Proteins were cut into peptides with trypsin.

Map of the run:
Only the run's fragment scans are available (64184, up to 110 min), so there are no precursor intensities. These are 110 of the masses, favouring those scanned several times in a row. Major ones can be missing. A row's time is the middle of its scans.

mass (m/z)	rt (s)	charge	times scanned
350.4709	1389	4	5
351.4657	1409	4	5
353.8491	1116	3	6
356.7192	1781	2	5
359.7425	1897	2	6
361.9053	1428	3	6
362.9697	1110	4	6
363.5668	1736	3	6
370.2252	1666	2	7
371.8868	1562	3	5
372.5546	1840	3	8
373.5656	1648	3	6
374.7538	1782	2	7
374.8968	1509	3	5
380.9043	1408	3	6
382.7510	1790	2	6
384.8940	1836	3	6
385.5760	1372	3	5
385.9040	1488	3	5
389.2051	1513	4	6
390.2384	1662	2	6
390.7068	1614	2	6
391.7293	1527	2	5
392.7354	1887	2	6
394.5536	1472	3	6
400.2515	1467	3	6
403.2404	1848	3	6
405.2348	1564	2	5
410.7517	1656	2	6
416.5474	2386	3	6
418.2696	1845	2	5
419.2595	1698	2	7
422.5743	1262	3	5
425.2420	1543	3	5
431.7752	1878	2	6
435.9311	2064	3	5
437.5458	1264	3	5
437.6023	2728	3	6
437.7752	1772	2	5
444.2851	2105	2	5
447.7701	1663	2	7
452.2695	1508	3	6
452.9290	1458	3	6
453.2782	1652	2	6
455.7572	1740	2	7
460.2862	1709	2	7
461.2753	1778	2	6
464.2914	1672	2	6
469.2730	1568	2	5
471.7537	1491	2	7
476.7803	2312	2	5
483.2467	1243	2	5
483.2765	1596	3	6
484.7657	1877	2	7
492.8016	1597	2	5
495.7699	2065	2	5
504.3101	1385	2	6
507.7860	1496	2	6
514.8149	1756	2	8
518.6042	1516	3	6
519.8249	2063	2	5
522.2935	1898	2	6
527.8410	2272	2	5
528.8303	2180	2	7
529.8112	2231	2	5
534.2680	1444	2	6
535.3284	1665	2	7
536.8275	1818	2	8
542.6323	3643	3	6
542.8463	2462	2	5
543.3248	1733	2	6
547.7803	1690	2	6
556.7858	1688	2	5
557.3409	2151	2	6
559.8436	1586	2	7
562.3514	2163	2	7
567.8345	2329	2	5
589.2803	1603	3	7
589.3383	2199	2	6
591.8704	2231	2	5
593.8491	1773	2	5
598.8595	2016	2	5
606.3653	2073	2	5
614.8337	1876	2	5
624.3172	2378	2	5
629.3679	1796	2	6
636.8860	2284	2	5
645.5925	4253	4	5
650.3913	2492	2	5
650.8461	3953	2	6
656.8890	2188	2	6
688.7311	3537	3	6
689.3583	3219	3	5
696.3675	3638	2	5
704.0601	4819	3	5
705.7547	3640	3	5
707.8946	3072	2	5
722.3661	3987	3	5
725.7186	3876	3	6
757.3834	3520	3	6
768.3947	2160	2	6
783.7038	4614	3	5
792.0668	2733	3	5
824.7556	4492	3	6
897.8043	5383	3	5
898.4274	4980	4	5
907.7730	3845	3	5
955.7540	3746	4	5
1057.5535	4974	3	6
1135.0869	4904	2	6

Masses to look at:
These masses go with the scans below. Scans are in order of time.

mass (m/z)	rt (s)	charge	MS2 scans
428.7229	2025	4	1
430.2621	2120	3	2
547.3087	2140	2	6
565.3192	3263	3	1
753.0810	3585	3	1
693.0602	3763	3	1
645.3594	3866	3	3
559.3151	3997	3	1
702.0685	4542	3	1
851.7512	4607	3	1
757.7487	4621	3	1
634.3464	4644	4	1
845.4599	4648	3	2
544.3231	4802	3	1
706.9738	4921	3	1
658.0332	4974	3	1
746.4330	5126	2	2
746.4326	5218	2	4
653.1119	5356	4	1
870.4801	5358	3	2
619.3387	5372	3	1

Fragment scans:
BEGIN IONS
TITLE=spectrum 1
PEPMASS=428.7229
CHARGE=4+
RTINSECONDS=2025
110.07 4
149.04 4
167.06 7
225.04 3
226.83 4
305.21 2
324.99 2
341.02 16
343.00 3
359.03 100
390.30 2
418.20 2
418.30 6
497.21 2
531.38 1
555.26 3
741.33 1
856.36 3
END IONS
Proposed sequence: [TMTpro]-IISTHDADHNER (prob. 90%)
Interpreted peaks: 418.20 y3, 555.26 y4, 741.33 y6, 856.36 y7, 497.21 y8++, 418.30 b1, 531.38 b2, 390.30 a1, 110.07 imm H, 305.21 whole tag

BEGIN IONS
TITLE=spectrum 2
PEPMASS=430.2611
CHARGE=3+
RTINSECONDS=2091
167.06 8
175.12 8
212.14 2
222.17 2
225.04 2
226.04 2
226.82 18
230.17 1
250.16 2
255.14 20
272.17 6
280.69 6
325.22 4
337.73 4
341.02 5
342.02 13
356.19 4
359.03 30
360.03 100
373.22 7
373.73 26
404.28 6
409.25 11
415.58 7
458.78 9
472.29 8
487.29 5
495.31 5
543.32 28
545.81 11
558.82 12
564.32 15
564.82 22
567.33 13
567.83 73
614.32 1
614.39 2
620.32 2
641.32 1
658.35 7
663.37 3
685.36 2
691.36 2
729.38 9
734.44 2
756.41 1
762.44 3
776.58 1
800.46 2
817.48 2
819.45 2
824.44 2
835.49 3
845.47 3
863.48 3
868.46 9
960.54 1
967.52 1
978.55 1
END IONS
Proposed sequence: [TMTpro]-VRADAVTPR (prob. 99%)
Interpreted peaks: 175.12 y1, 272.17 y2, 373.22 y3, 472.29 y4, 543.32 y5, 658.35 y6, 729.38 y7, 404.28 b1, 280.69 b2++, 373.73 b4++, 817.48 b5, 409.25 b5++, 458.78 b6++, 255.14 y2-NH3, 356.19 y3-NH3, 641.32 y6-NH3, 868.46 y8-NH3, 614.39 b3-NH3, 800.46 b5-NH3

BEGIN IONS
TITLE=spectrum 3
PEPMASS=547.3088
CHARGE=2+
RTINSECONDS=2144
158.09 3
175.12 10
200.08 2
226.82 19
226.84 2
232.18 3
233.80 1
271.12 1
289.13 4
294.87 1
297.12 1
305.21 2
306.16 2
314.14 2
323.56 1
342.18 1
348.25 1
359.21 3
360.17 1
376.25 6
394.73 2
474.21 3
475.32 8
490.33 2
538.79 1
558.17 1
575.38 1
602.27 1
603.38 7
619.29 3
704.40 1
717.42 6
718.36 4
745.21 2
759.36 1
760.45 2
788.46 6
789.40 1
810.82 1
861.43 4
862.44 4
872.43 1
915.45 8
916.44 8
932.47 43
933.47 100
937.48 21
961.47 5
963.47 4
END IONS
Proposed sequence: [TMTpro]-AVQNAMR (prob. 99%)
Interpreted peaks: 175.12 y1, 306.16 y2, 718.36 y6, 376.25 b1, 475.32 b2, 603.38 b3, 717.42 b4, 788.46 b5, 158.09 y1-NH3, 289.13 y2-NH3, 360.17 y3-NH3, 474.21 y4-NH3, 602.27 y5-NH3, 348.25 a1, 575.38 a3, 538.79 parent-NH3++, 314.14 int QNA, 342.18 int VQN, 305.21 whole tag

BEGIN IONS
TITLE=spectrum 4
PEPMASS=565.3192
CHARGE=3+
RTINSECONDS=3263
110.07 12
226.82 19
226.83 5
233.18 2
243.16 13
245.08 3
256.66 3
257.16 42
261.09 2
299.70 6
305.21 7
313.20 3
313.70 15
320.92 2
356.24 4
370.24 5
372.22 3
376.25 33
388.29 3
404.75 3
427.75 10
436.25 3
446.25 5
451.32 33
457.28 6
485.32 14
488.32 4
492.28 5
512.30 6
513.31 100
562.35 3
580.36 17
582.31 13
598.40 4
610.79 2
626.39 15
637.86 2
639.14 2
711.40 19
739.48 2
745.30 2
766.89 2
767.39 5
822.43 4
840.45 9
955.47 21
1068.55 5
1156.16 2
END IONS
Proposed sequence: [TMTpro]-AHILN[Deamidated]EMEK[TMTpro] (prob. 99%)
Interpreted peaks: 451.32 y1, 580.36 y2, 711.40 y3, 840.45 y4, 955.47 y5, 1068.55 y6, 376.25 b1, 513.31 b2, 257.16 b2++, 626.39 b3, 313.70 b3++, 739.48 b4, 370.24 b4++, 427.75 b5++, 492.28 b6++, 562.35 y2-H2O, 822.43 y4-H2O, 485.32 a2, 598.40 a3, 245.08 int N[Deamidated]E, 261.09 int EM, 110.07 imm H, 305.21 whole tag

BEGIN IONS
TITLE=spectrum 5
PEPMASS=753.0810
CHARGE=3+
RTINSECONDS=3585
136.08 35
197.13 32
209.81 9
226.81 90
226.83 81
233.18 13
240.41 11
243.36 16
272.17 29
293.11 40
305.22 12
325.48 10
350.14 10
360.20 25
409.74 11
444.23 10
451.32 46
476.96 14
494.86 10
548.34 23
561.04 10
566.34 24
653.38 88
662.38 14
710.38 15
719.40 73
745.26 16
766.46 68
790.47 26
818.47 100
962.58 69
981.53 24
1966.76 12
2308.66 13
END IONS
Proposed sequence: [TMTpro]-GSVNGVYEGQPVISDK[TMTpro] (prob. 99%)
Interpreted peaks: 451.32 y1, 566.34 y2, 653.38 y3, 766.46 y4, 962.58 y6, 548.34 b3, 662.38 b4, 719.40 b5, 818.47 b6, 981.53 b7, 790.47 a6, 197.13 int PV, 293.11 int YE, 136.08 imm Y, 305.22 whole tag

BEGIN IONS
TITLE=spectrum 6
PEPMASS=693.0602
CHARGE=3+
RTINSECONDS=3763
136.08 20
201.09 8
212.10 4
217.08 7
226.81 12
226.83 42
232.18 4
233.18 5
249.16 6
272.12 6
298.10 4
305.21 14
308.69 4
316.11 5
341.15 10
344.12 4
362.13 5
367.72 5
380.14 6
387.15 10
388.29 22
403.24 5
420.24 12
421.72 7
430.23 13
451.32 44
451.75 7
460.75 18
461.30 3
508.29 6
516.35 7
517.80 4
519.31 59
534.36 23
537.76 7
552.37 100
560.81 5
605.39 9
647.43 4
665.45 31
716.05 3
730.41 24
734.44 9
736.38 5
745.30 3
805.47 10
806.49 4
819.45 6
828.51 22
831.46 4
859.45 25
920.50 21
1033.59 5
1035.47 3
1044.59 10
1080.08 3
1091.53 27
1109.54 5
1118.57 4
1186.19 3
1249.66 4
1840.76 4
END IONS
Proposed sequence: TK[TMTpro]AEADISEYITK[TMTpro] (prob. 99%)
Interpreted peaks: 451.32 y1, 552.37 y2, 665.45 y3, 828.51 y4, 1044.59 y6, 534.36 b2, 605.39 b3, 734.44 b4, 367.72 b4++, 805.47 b5, 403.24 b5++, 920.50 b6, 460.75 b6++, 1033.59 b7, 560.81 b8++, 1249.66 b9, 647.43 y3-H2O, 516.35 b2-H2O, 451.75 b6-H2O++, 508.29 b7-H2O++, 201.09 int AE, 217.08 int SE, 272.12 int AEA, 298.10 int EAD-H2O, 316.11 int EAD, 362.13 int SEY-H2O, 380.14 int SEY, 387.15 int AEAD, 136.08 imm Y, 305.21 whole tag

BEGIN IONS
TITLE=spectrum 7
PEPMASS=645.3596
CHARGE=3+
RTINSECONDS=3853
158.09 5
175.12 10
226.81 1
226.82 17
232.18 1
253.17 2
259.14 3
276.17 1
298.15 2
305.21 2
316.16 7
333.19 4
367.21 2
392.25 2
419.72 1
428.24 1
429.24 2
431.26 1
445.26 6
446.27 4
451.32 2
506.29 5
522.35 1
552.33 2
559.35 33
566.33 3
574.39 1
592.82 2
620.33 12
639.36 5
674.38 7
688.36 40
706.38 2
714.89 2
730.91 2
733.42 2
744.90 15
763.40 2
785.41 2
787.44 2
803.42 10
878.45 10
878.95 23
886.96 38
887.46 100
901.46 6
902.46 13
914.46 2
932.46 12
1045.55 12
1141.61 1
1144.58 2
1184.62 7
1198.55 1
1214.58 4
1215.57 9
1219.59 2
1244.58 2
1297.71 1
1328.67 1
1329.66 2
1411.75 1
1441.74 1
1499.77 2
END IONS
Proposed sequence: [TMTpro]-SNNIRIEEDLLGTR (prob. 99%)
Interpreted peaks: 175.12 y1, 276.17 y2, 333.19 y3, 446.27 y4, 559.35 y5, 674.38 y6, 803.42 y7, 932.46 y8, 1045.55 y9, 714.89 y12++, 392.25 b1, 506.29 b2, 620.33 b3, 733.42 b4, 445.26 b5++, 566.33 b7++, 688.36 b9++, 744.90 b10++, 158.09 y1-NH3, 259.14 y2-NH3, 316.16 y3-NH3, 429.24 y4-NH3, 785.41 y7-H2O, 914.46 y8-H2O, 1184.62 y10-NH3, 592.82 y10-NH3++, 1297.71 y11-NH3, 1411.75 y12-NH3, 706.38 y12-NH3++, 763.40 y13-NH3++, 639.36 parent-H2O+++, 305.21 whole tag

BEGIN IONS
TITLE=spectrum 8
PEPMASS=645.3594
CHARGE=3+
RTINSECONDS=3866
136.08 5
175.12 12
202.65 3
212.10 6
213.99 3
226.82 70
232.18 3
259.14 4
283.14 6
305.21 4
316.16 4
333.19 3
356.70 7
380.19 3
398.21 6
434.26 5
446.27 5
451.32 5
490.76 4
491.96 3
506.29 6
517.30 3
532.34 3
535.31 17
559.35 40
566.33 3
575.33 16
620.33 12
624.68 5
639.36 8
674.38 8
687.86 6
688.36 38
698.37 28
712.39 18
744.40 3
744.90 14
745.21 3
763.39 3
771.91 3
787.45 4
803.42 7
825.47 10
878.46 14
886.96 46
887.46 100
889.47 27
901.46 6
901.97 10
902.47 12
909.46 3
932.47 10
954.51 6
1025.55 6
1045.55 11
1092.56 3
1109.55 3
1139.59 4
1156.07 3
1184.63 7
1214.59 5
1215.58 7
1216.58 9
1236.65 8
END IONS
The same precursor as scan 7 and at about the same time. Shared peaks include that scan's y1, y3, y4, y5, y6, y7, y8 and y9.
Proposed sequence: [TMTpro]-SNNIRIEEDLLGTR (prob. 99%)
Interpreted peaks: 175.12 y1, 333.19 y3, 446.27 y4, 559.35 y5, 674.38 y6, 803.42 y7, 932.47 y8, 1045.55 y9, 771.91 y13++, 506.29 b2, 620.33 b3, 566.33 b7++, 688.36 b9++, 744.90 b10++, 259.14 y2-NH3, 316.16 y3-NH3, 1184.63 y10-NH3, 763.39 y13-NH3++, 639.36 parent-H2O+++, 305.21 whole tag
Apparently also in the isolation window: [TMTpro]-ETYPNAEIHWITR [z=3] - 535.31 b2, 575.33 y4, 698.37 b3, 712.39 y5, 825.47 y6, 909.46 b5, 954.51 y7, 1025.55 y8, 1139.59 y9, 1236.65 y10

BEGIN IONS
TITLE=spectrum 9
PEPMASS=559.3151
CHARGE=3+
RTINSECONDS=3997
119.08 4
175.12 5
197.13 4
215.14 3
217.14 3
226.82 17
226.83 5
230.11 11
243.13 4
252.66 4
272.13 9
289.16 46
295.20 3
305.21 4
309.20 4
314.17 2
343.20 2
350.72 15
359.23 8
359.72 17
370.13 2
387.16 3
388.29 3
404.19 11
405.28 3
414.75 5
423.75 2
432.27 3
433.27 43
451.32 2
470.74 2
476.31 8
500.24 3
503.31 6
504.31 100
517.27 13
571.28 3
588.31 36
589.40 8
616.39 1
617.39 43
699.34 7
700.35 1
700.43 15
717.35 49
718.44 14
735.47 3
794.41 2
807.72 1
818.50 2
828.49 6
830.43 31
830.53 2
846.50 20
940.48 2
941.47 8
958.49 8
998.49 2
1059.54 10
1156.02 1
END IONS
Proposed sequence: [TMTpro]-QAITQLEALDNR (prob. 99%)
Interpreted peaks: 175.12 y1, 289.16 y2, 404.19 y3, 517.27 y4, 588.31 y5, 717.35 y6, 830.43 y7, 958.49 y8, 1059.54 y9, 433.27 b1, 504.31 b2, 617.39 b3, 718.44 b4, 846.50 b5, 272.13 y2-NH3, 387.16 y3-NH3, 500.24 y4-NH3, 571.28 y5-NH3, 699.34 y6-H2O, 940.48 y8-H2O, 941.47 y8-NH3, 470.74 y8-H2O++, 700.43 b4-H2O, 828.49 b5-H2O, 405.28 a1, 476.31 a2, 589.40 a3, 818.50 a5, 197.13 int IT-H2O, 215.14 int IT, 230.11 int TQ, 243.13 int LE, 314.17 int LEA, 343.20 int ITQ, 305.21 whole tag

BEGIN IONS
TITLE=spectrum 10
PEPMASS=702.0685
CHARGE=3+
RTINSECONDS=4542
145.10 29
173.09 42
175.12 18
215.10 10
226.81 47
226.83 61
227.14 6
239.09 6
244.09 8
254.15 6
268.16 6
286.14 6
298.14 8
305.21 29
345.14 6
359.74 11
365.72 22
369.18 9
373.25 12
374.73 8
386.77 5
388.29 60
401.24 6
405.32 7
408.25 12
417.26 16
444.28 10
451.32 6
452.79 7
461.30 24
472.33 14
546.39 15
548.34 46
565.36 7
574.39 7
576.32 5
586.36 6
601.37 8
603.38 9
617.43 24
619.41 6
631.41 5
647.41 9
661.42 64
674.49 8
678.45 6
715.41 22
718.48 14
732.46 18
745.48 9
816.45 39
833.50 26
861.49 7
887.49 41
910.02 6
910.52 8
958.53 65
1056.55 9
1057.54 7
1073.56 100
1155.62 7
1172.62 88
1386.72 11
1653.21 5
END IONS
Proposed sequence: TALK[TMTpro]DVVDAATNEVVVR (prob. 99%)
Interpreted peaks: 175.12 y1, 373.25 y3, 472.33 y4, 601.37 y5, 715.41 y6, 816.45 y7, 887.49 y8, 958.53 y9, 1073.56 y10, 1172.62 y11, 1386.72 y13, 910.02 y14++, 173.09 b2, 718.48 b4, 359.74 b4++, 833.50 b5, 417.26 b5++, 268.16 b3-H2O, 408.25 b5-H2O++, 145.10 a2, 215.10 int DV, 244.09 int NE, 286.14 int VDA, 345.14 int TNE, 546.39 int LK[TMTpro], 548.34 int K[TMTpro]D, 617.43 int ALK[TMTpro], 647.41 int K[TMTpro]DV, 661.42 int LK[TMTpro]D, 732.46 int ALK[TMTpro]D, 305.21 whole tag, 910.52 y14++ M+1

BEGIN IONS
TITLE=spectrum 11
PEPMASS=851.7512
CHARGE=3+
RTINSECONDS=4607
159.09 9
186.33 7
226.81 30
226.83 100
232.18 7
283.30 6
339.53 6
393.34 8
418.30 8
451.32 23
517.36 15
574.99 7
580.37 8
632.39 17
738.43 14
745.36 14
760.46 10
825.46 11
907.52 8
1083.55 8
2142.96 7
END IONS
Proposed sequence: [TMTpro]-LVDQFDM[Oxidation]DWGSNSGTEK[TMTpro] (prob. 99%)
Interpreted peaks: 451.32 y1, 580.37 y2, 738.43 y4, 825.46 y5, 1083.55 y8, 418.30 b1, 517.36 b2, 632.39 b3, 760.46 b4, 907.52 b5, 159.09 imm W

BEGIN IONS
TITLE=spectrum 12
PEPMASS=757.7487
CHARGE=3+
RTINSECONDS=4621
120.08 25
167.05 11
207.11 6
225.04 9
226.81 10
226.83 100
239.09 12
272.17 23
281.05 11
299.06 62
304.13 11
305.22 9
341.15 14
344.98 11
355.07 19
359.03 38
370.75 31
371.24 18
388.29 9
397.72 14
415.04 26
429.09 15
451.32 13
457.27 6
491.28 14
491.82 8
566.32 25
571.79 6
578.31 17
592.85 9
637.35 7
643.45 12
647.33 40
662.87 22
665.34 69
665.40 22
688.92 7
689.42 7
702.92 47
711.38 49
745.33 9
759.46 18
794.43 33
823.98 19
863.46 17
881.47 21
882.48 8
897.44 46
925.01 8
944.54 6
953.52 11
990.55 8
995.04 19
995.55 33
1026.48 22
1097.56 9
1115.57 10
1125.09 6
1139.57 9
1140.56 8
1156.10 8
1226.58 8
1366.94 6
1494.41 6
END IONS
Proposed sequence: [TMTpro]-ADSSPPLK[TMTpro]IESDGTVF (prob. 99%)
Interpreted peaks: 491.28 b2, 578.31 b3, 665.34 b4, 702.92 b8++, 759.46 b9++, 823.98 b10++, 925.01 b12++, 953.52 b13++, 647.33 b4-H2O, 995.04 b14-H2O++, 637.35 a4, 643.45 int PLK[TMTpro], 120.08 imm F, 305.22 whole tag, 995.55 b14-H2O++ M+1

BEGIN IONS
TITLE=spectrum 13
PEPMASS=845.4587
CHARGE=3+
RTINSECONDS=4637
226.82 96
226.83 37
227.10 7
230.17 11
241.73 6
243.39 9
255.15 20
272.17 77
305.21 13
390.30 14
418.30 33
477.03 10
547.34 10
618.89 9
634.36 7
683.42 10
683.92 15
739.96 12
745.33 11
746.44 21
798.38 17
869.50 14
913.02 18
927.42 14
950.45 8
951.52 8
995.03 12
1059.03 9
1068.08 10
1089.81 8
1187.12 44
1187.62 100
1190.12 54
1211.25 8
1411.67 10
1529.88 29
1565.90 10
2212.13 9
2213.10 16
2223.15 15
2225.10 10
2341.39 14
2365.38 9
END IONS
Proposed sequence: [TMTpro]-IESGK[TMTpro]LELEESYFEPR (prob. 99%)
Interpreted peaks: 272.17 y2, 798.38 y6, 927.42 y7, 1411.67 y11, 1059.03 y15++, 418.30 b1, 547.34 b2, 634.36 b3, 618.89 b6++, 683.42 b7++, 739.96 b8++, 255.15 y2-NH3, 390.30 a1, 305.21 whole tag, 683.92 b7++ M+1

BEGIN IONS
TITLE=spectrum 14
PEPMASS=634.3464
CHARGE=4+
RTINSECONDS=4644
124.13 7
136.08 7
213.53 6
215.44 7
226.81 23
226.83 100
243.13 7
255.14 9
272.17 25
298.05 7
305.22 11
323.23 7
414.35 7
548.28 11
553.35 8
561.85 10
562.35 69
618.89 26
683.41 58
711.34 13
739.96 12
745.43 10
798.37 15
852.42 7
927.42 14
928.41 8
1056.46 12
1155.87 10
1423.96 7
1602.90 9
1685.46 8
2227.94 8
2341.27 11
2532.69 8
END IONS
The same neutral mass as scan 13, at another charge and at about the same time. Shared peaks include scan 13's b6++, b7++, b8++, y2, y6 and y7.
Proposed sequence: [TMTpro]-IESGK[TMTpro]LELEESYFEPR (prob. 99%)
Interpreted peaks: 272.17 y2, 548.28 y4, 711.34 y5, 798.37 y6, 927.42 y7, 1056.46 y8, 562.35 b5++, 618.89 b6++, 683.41 b7++, 739.96 b8++, 255.14 y2-NH3, 553.35 b5-H2O++, 243.13 int LE, 136.08 imm Y, 305.22 whole tag

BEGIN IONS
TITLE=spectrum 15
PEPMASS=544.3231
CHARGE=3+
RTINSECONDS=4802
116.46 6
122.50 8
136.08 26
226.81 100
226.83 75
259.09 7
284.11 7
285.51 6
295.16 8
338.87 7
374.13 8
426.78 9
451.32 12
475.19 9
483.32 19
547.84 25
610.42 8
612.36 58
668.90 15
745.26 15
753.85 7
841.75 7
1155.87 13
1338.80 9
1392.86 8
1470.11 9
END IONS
Proposed sequence: [TMTpro]-DK[TMTpro]IEELYL (prob. 98%)
Interpreted peaks: 295.16 y2, 426.78 b2++, 483.32 b3++, 547.84 b4++, 612.36 b5++, 668.90 b6++, 136.08 imm Y

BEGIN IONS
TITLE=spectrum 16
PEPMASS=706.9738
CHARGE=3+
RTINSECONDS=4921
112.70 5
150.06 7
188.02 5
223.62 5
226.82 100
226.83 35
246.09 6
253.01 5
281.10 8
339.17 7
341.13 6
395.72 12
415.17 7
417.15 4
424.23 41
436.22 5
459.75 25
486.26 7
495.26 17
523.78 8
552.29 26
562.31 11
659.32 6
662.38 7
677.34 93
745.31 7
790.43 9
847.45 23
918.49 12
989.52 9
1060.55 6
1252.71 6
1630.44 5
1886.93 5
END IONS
Proposed sequence: [TMTpro]-DAADLGAAGGMGGMGGMGGMM (prob. 90%)
Interpreted peaks: 150.06 y1, 281.10 y2, 562.31 b3, 677.34 b4, 790.43 b5, 847.45 b6, 918.49 b7, 989.52 b8, 659.32 b4-H2O, 246.09 int GGM

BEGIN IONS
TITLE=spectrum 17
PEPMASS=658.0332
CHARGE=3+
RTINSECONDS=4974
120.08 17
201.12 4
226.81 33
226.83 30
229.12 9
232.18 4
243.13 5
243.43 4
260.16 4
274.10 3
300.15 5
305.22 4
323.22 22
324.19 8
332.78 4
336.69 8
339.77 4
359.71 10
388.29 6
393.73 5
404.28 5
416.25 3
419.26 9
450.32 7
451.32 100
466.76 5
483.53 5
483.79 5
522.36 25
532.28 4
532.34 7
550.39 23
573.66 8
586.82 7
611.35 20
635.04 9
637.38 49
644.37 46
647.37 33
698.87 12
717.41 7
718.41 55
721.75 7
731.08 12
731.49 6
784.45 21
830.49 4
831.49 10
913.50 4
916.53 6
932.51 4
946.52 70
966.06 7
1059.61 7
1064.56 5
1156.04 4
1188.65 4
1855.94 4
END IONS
Proposed sequence: [TMTpro]-NLDALDLEFN[Deamidated]AK[TMTpro] (prob. 99%)
Interpreted peaks: 451.32 y1, 522.36 y2, 637.38 y3, 784.45 y4, 913.50 y5, 419.26 b1, 532.34 b2, 647.37 b3, 718.41 b4, 831.49 b5, 946.52 b6, 1059.61 b7, 1188.65 b8, 201.12 int LD-CO, 229.12 int LD, 243.13 int LE, 300.15 int LDA, 120.08 imm F, 305.22 whole tag

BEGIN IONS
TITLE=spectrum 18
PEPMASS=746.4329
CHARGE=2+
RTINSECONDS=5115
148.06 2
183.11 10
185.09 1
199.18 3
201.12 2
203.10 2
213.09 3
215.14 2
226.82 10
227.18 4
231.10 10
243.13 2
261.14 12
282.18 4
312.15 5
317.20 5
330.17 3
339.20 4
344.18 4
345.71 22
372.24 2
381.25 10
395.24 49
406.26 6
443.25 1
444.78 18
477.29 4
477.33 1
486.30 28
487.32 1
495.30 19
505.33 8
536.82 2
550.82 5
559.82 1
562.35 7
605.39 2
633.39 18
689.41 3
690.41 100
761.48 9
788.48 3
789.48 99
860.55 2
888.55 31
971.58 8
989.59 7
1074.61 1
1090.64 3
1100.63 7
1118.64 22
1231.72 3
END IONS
Proposed sequence: [TMTpro]-TVGAGVVTEILE (prob. 99%)
Interpreted peaks: 148.06 y1, 261.14 y2, 406.26 b1, 505.33 b2, 562.35 b3, 633.39 b4, 690.41 b5, 789.48 b6, 888.55 b7, 989.59 b8, 1118.64 b9, 1231.72 b10, 243.13 y2-H2O, 487.32 b2-H2O, 971.58 b8-H2O, 1100.63 b9-H2O, 477.33 a2, 605.39 a4, 761.48 a6, 860.55 a7, 1090.64 a9, 183.11 int VT-H2O, 199.18 int IL-CO, 201.12 int VT, 203.10 int TE-CO, 213.09 int TE-H2O, 227.18 int IL, 231.10 int TE, 312.15 int VTE-H2O, 330.17 int VTE, 344.18 int TEI, 443.25 int VTEI

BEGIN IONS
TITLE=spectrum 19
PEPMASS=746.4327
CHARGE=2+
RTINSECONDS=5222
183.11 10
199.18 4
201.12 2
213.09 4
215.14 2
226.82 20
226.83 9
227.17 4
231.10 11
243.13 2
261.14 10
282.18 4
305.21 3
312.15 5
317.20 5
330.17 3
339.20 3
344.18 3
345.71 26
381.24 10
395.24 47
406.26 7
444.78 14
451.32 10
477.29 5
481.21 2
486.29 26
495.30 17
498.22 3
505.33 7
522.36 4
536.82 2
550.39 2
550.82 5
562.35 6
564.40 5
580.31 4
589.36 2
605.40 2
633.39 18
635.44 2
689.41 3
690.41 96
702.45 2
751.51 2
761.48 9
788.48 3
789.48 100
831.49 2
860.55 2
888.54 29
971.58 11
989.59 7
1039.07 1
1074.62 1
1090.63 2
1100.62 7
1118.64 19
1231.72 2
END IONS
The same precursor as scan 18, but 2 min later. The peaks in common include that scan's b4, b5, b6, b7, b8, b9, b10 and y2.
Proposed sequence: [TMTpro]-TVGAGVVTEILE (prob. 99%)
Interpreted peaks: 261.14 y2, 406.26 b1, 505.33 b2, 562.35 b3, 633.39 b4, 690.41 b5, 789.48 b6, 888.54 b7, 989.59 b8, 1118.64 b9, 1231.72 b10, 243.13 y2-H2O, 971.58 b8-H2O, 1100.62 b9-H2O, 605.40 a4, 761.48 a6, 860.55 a7, 183.11 int VT-H2O, 199.18 int IL-CO, 201.12 int VT, 213.09 int TE-H2O, 227.17 int IL, 231.10 int TE, 312.15 int VTE-H2O, 330.17 int VTE, 344.18 int TEI, 305.21 whole tag

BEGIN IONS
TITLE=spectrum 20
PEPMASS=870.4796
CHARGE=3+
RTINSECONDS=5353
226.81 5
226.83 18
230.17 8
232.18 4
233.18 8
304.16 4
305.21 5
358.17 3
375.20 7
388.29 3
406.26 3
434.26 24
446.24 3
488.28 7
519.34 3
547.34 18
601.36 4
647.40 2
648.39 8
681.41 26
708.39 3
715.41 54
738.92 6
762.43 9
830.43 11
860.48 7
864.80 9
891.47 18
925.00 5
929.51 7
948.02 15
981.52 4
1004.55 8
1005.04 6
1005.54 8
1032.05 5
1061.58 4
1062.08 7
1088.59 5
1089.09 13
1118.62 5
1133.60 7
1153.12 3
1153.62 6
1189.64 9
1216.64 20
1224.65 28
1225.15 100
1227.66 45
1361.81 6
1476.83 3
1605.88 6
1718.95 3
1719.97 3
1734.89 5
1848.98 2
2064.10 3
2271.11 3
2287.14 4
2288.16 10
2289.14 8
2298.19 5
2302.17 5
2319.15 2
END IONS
Proposed sequence: [TMTpro]-EITNEIEDK[TMTpro]VDNILAER (prob. 99%)
Interpreted peaks: 304.16 y2, 375.20 y3, 488.28 y4, 601.36 y5, 715.41 y6, 830.43 y7, 929.51 y8, 1361.81 y9, 681.41 y9++, 1476.83 y10, 738.92 y10++, 1605.88 y11, 1718.95 y12, 981.52 y14++, 1032.05 y15++, 1088.59 y16++, 434.26 b1, 547.34 b2, 648.39 b3, 762.43 b4, 891.47 b5, 1004.55 b6, 1133.60 b7, 948.02 b11++, 1005.04 b12++, 1061.58 b13++, 358.17 y3-NH3, 406.26 a1, 519.34 a2, 864.80 parent-NH3+++, 647.40 int DK[TMTpro]V, 305.21 whole tag, 1005.54 b12++ M+1, 1062.08 b13++ M+1

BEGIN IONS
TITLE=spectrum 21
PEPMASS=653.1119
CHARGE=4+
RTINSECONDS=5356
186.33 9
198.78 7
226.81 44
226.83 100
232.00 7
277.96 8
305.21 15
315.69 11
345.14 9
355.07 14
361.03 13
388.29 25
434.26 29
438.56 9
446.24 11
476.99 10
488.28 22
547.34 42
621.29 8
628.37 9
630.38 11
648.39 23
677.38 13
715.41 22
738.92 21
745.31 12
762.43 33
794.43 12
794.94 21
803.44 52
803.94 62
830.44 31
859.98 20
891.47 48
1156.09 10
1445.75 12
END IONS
Same neutral mass as scan 20, at another charge and at about the same time. Shared peaks include that scan's b2, b3, b4, b5, y4, y6, y7 and y10++.
Proposed sequence: [TMTpro]-EITNEIEDK[TMTpro]VDNILAER (prob. 99%)
Interpreted peaks: 488.28 y4, 715.41 y6, 830.44 y7, 738.92 y10++, 803.44 y11++, 859.98 y12++, 434.26 b1, 547.34 b2, 648.39 b3, 762.43 b4, 891.47 b5, 794.43 y11-H2O++, 794.94 y11-NH3++, 630.38 b3-H2O, 345.14 int TNE, 677.38 int EDK[TMTpro], 305.21 whole tag, 803.94 y11++ M+1

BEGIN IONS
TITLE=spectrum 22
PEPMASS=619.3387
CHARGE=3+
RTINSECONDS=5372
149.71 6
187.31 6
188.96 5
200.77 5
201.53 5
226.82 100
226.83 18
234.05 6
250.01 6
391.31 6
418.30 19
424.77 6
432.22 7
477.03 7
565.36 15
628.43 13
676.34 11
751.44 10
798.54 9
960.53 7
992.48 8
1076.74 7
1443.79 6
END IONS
Proposed sequence: [TMTpro]-LFWLSQTPFEQR (prob. 99%)
Interpreted peaks: 432.22 y3, 676.34 y5, 992.48 y8, 418.30 b1, 565.36 b2, 751.44 b3

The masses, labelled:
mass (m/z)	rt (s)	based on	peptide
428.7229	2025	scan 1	[TMTpro]-IISTHDADHNER
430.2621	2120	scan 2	[TMTpro]-VRADAVTPR
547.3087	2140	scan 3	[TMTpro]-AVQNAMR
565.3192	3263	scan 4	[TMTpro]-AHILN[Deamidated]EMEK[TMTpro]
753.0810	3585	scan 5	[TMTpro]-GSVNGVYEGQPVISDK[TMTpro]
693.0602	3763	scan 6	TK[TMTpro]AEADISEYITK[TMTpro]
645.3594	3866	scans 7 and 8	[TMTpro]-SNNIRIEEDLLGTR
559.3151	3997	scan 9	[TMTpro]-QAITQLEALDNR
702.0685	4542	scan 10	TALK[TMTpro]DVVDAATNEVVVR
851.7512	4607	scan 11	[TMTpro]-LVDQFDM[Oxidation]DWGSNSGTEK[TMTpro]
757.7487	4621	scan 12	[TMTpro]-ADSSPPLK[TMTpro]IESDGTVF
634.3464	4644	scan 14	[TMTpro]-IESGK[TMTpro]LELEESYFEPR
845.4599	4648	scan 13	[TMTpro]-IESGK[TMTpro]LELEESYFEPR
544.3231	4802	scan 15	[TMTpro]-DK[TMTpro]IEELYL
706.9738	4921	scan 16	[TMTpro]-DAADLGAAGGMGGMGGMGGMM
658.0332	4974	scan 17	[TMTpro]-NLDALDLEFN[Deamidated]AK[TMTpro]
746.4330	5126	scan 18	[TMTpro]-TVGAGVVTEILE
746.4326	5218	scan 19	[TMTpro]-TVGAGVVTEILE
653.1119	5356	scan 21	[TMTpro]-EITNEIEDK[TMTpro]VDNILAER
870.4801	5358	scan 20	[TMTpro]-EITNEIEDK[TMTpro]VDNILAER
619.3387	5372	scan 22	[TMTpro]-LFWLSQTPFEQR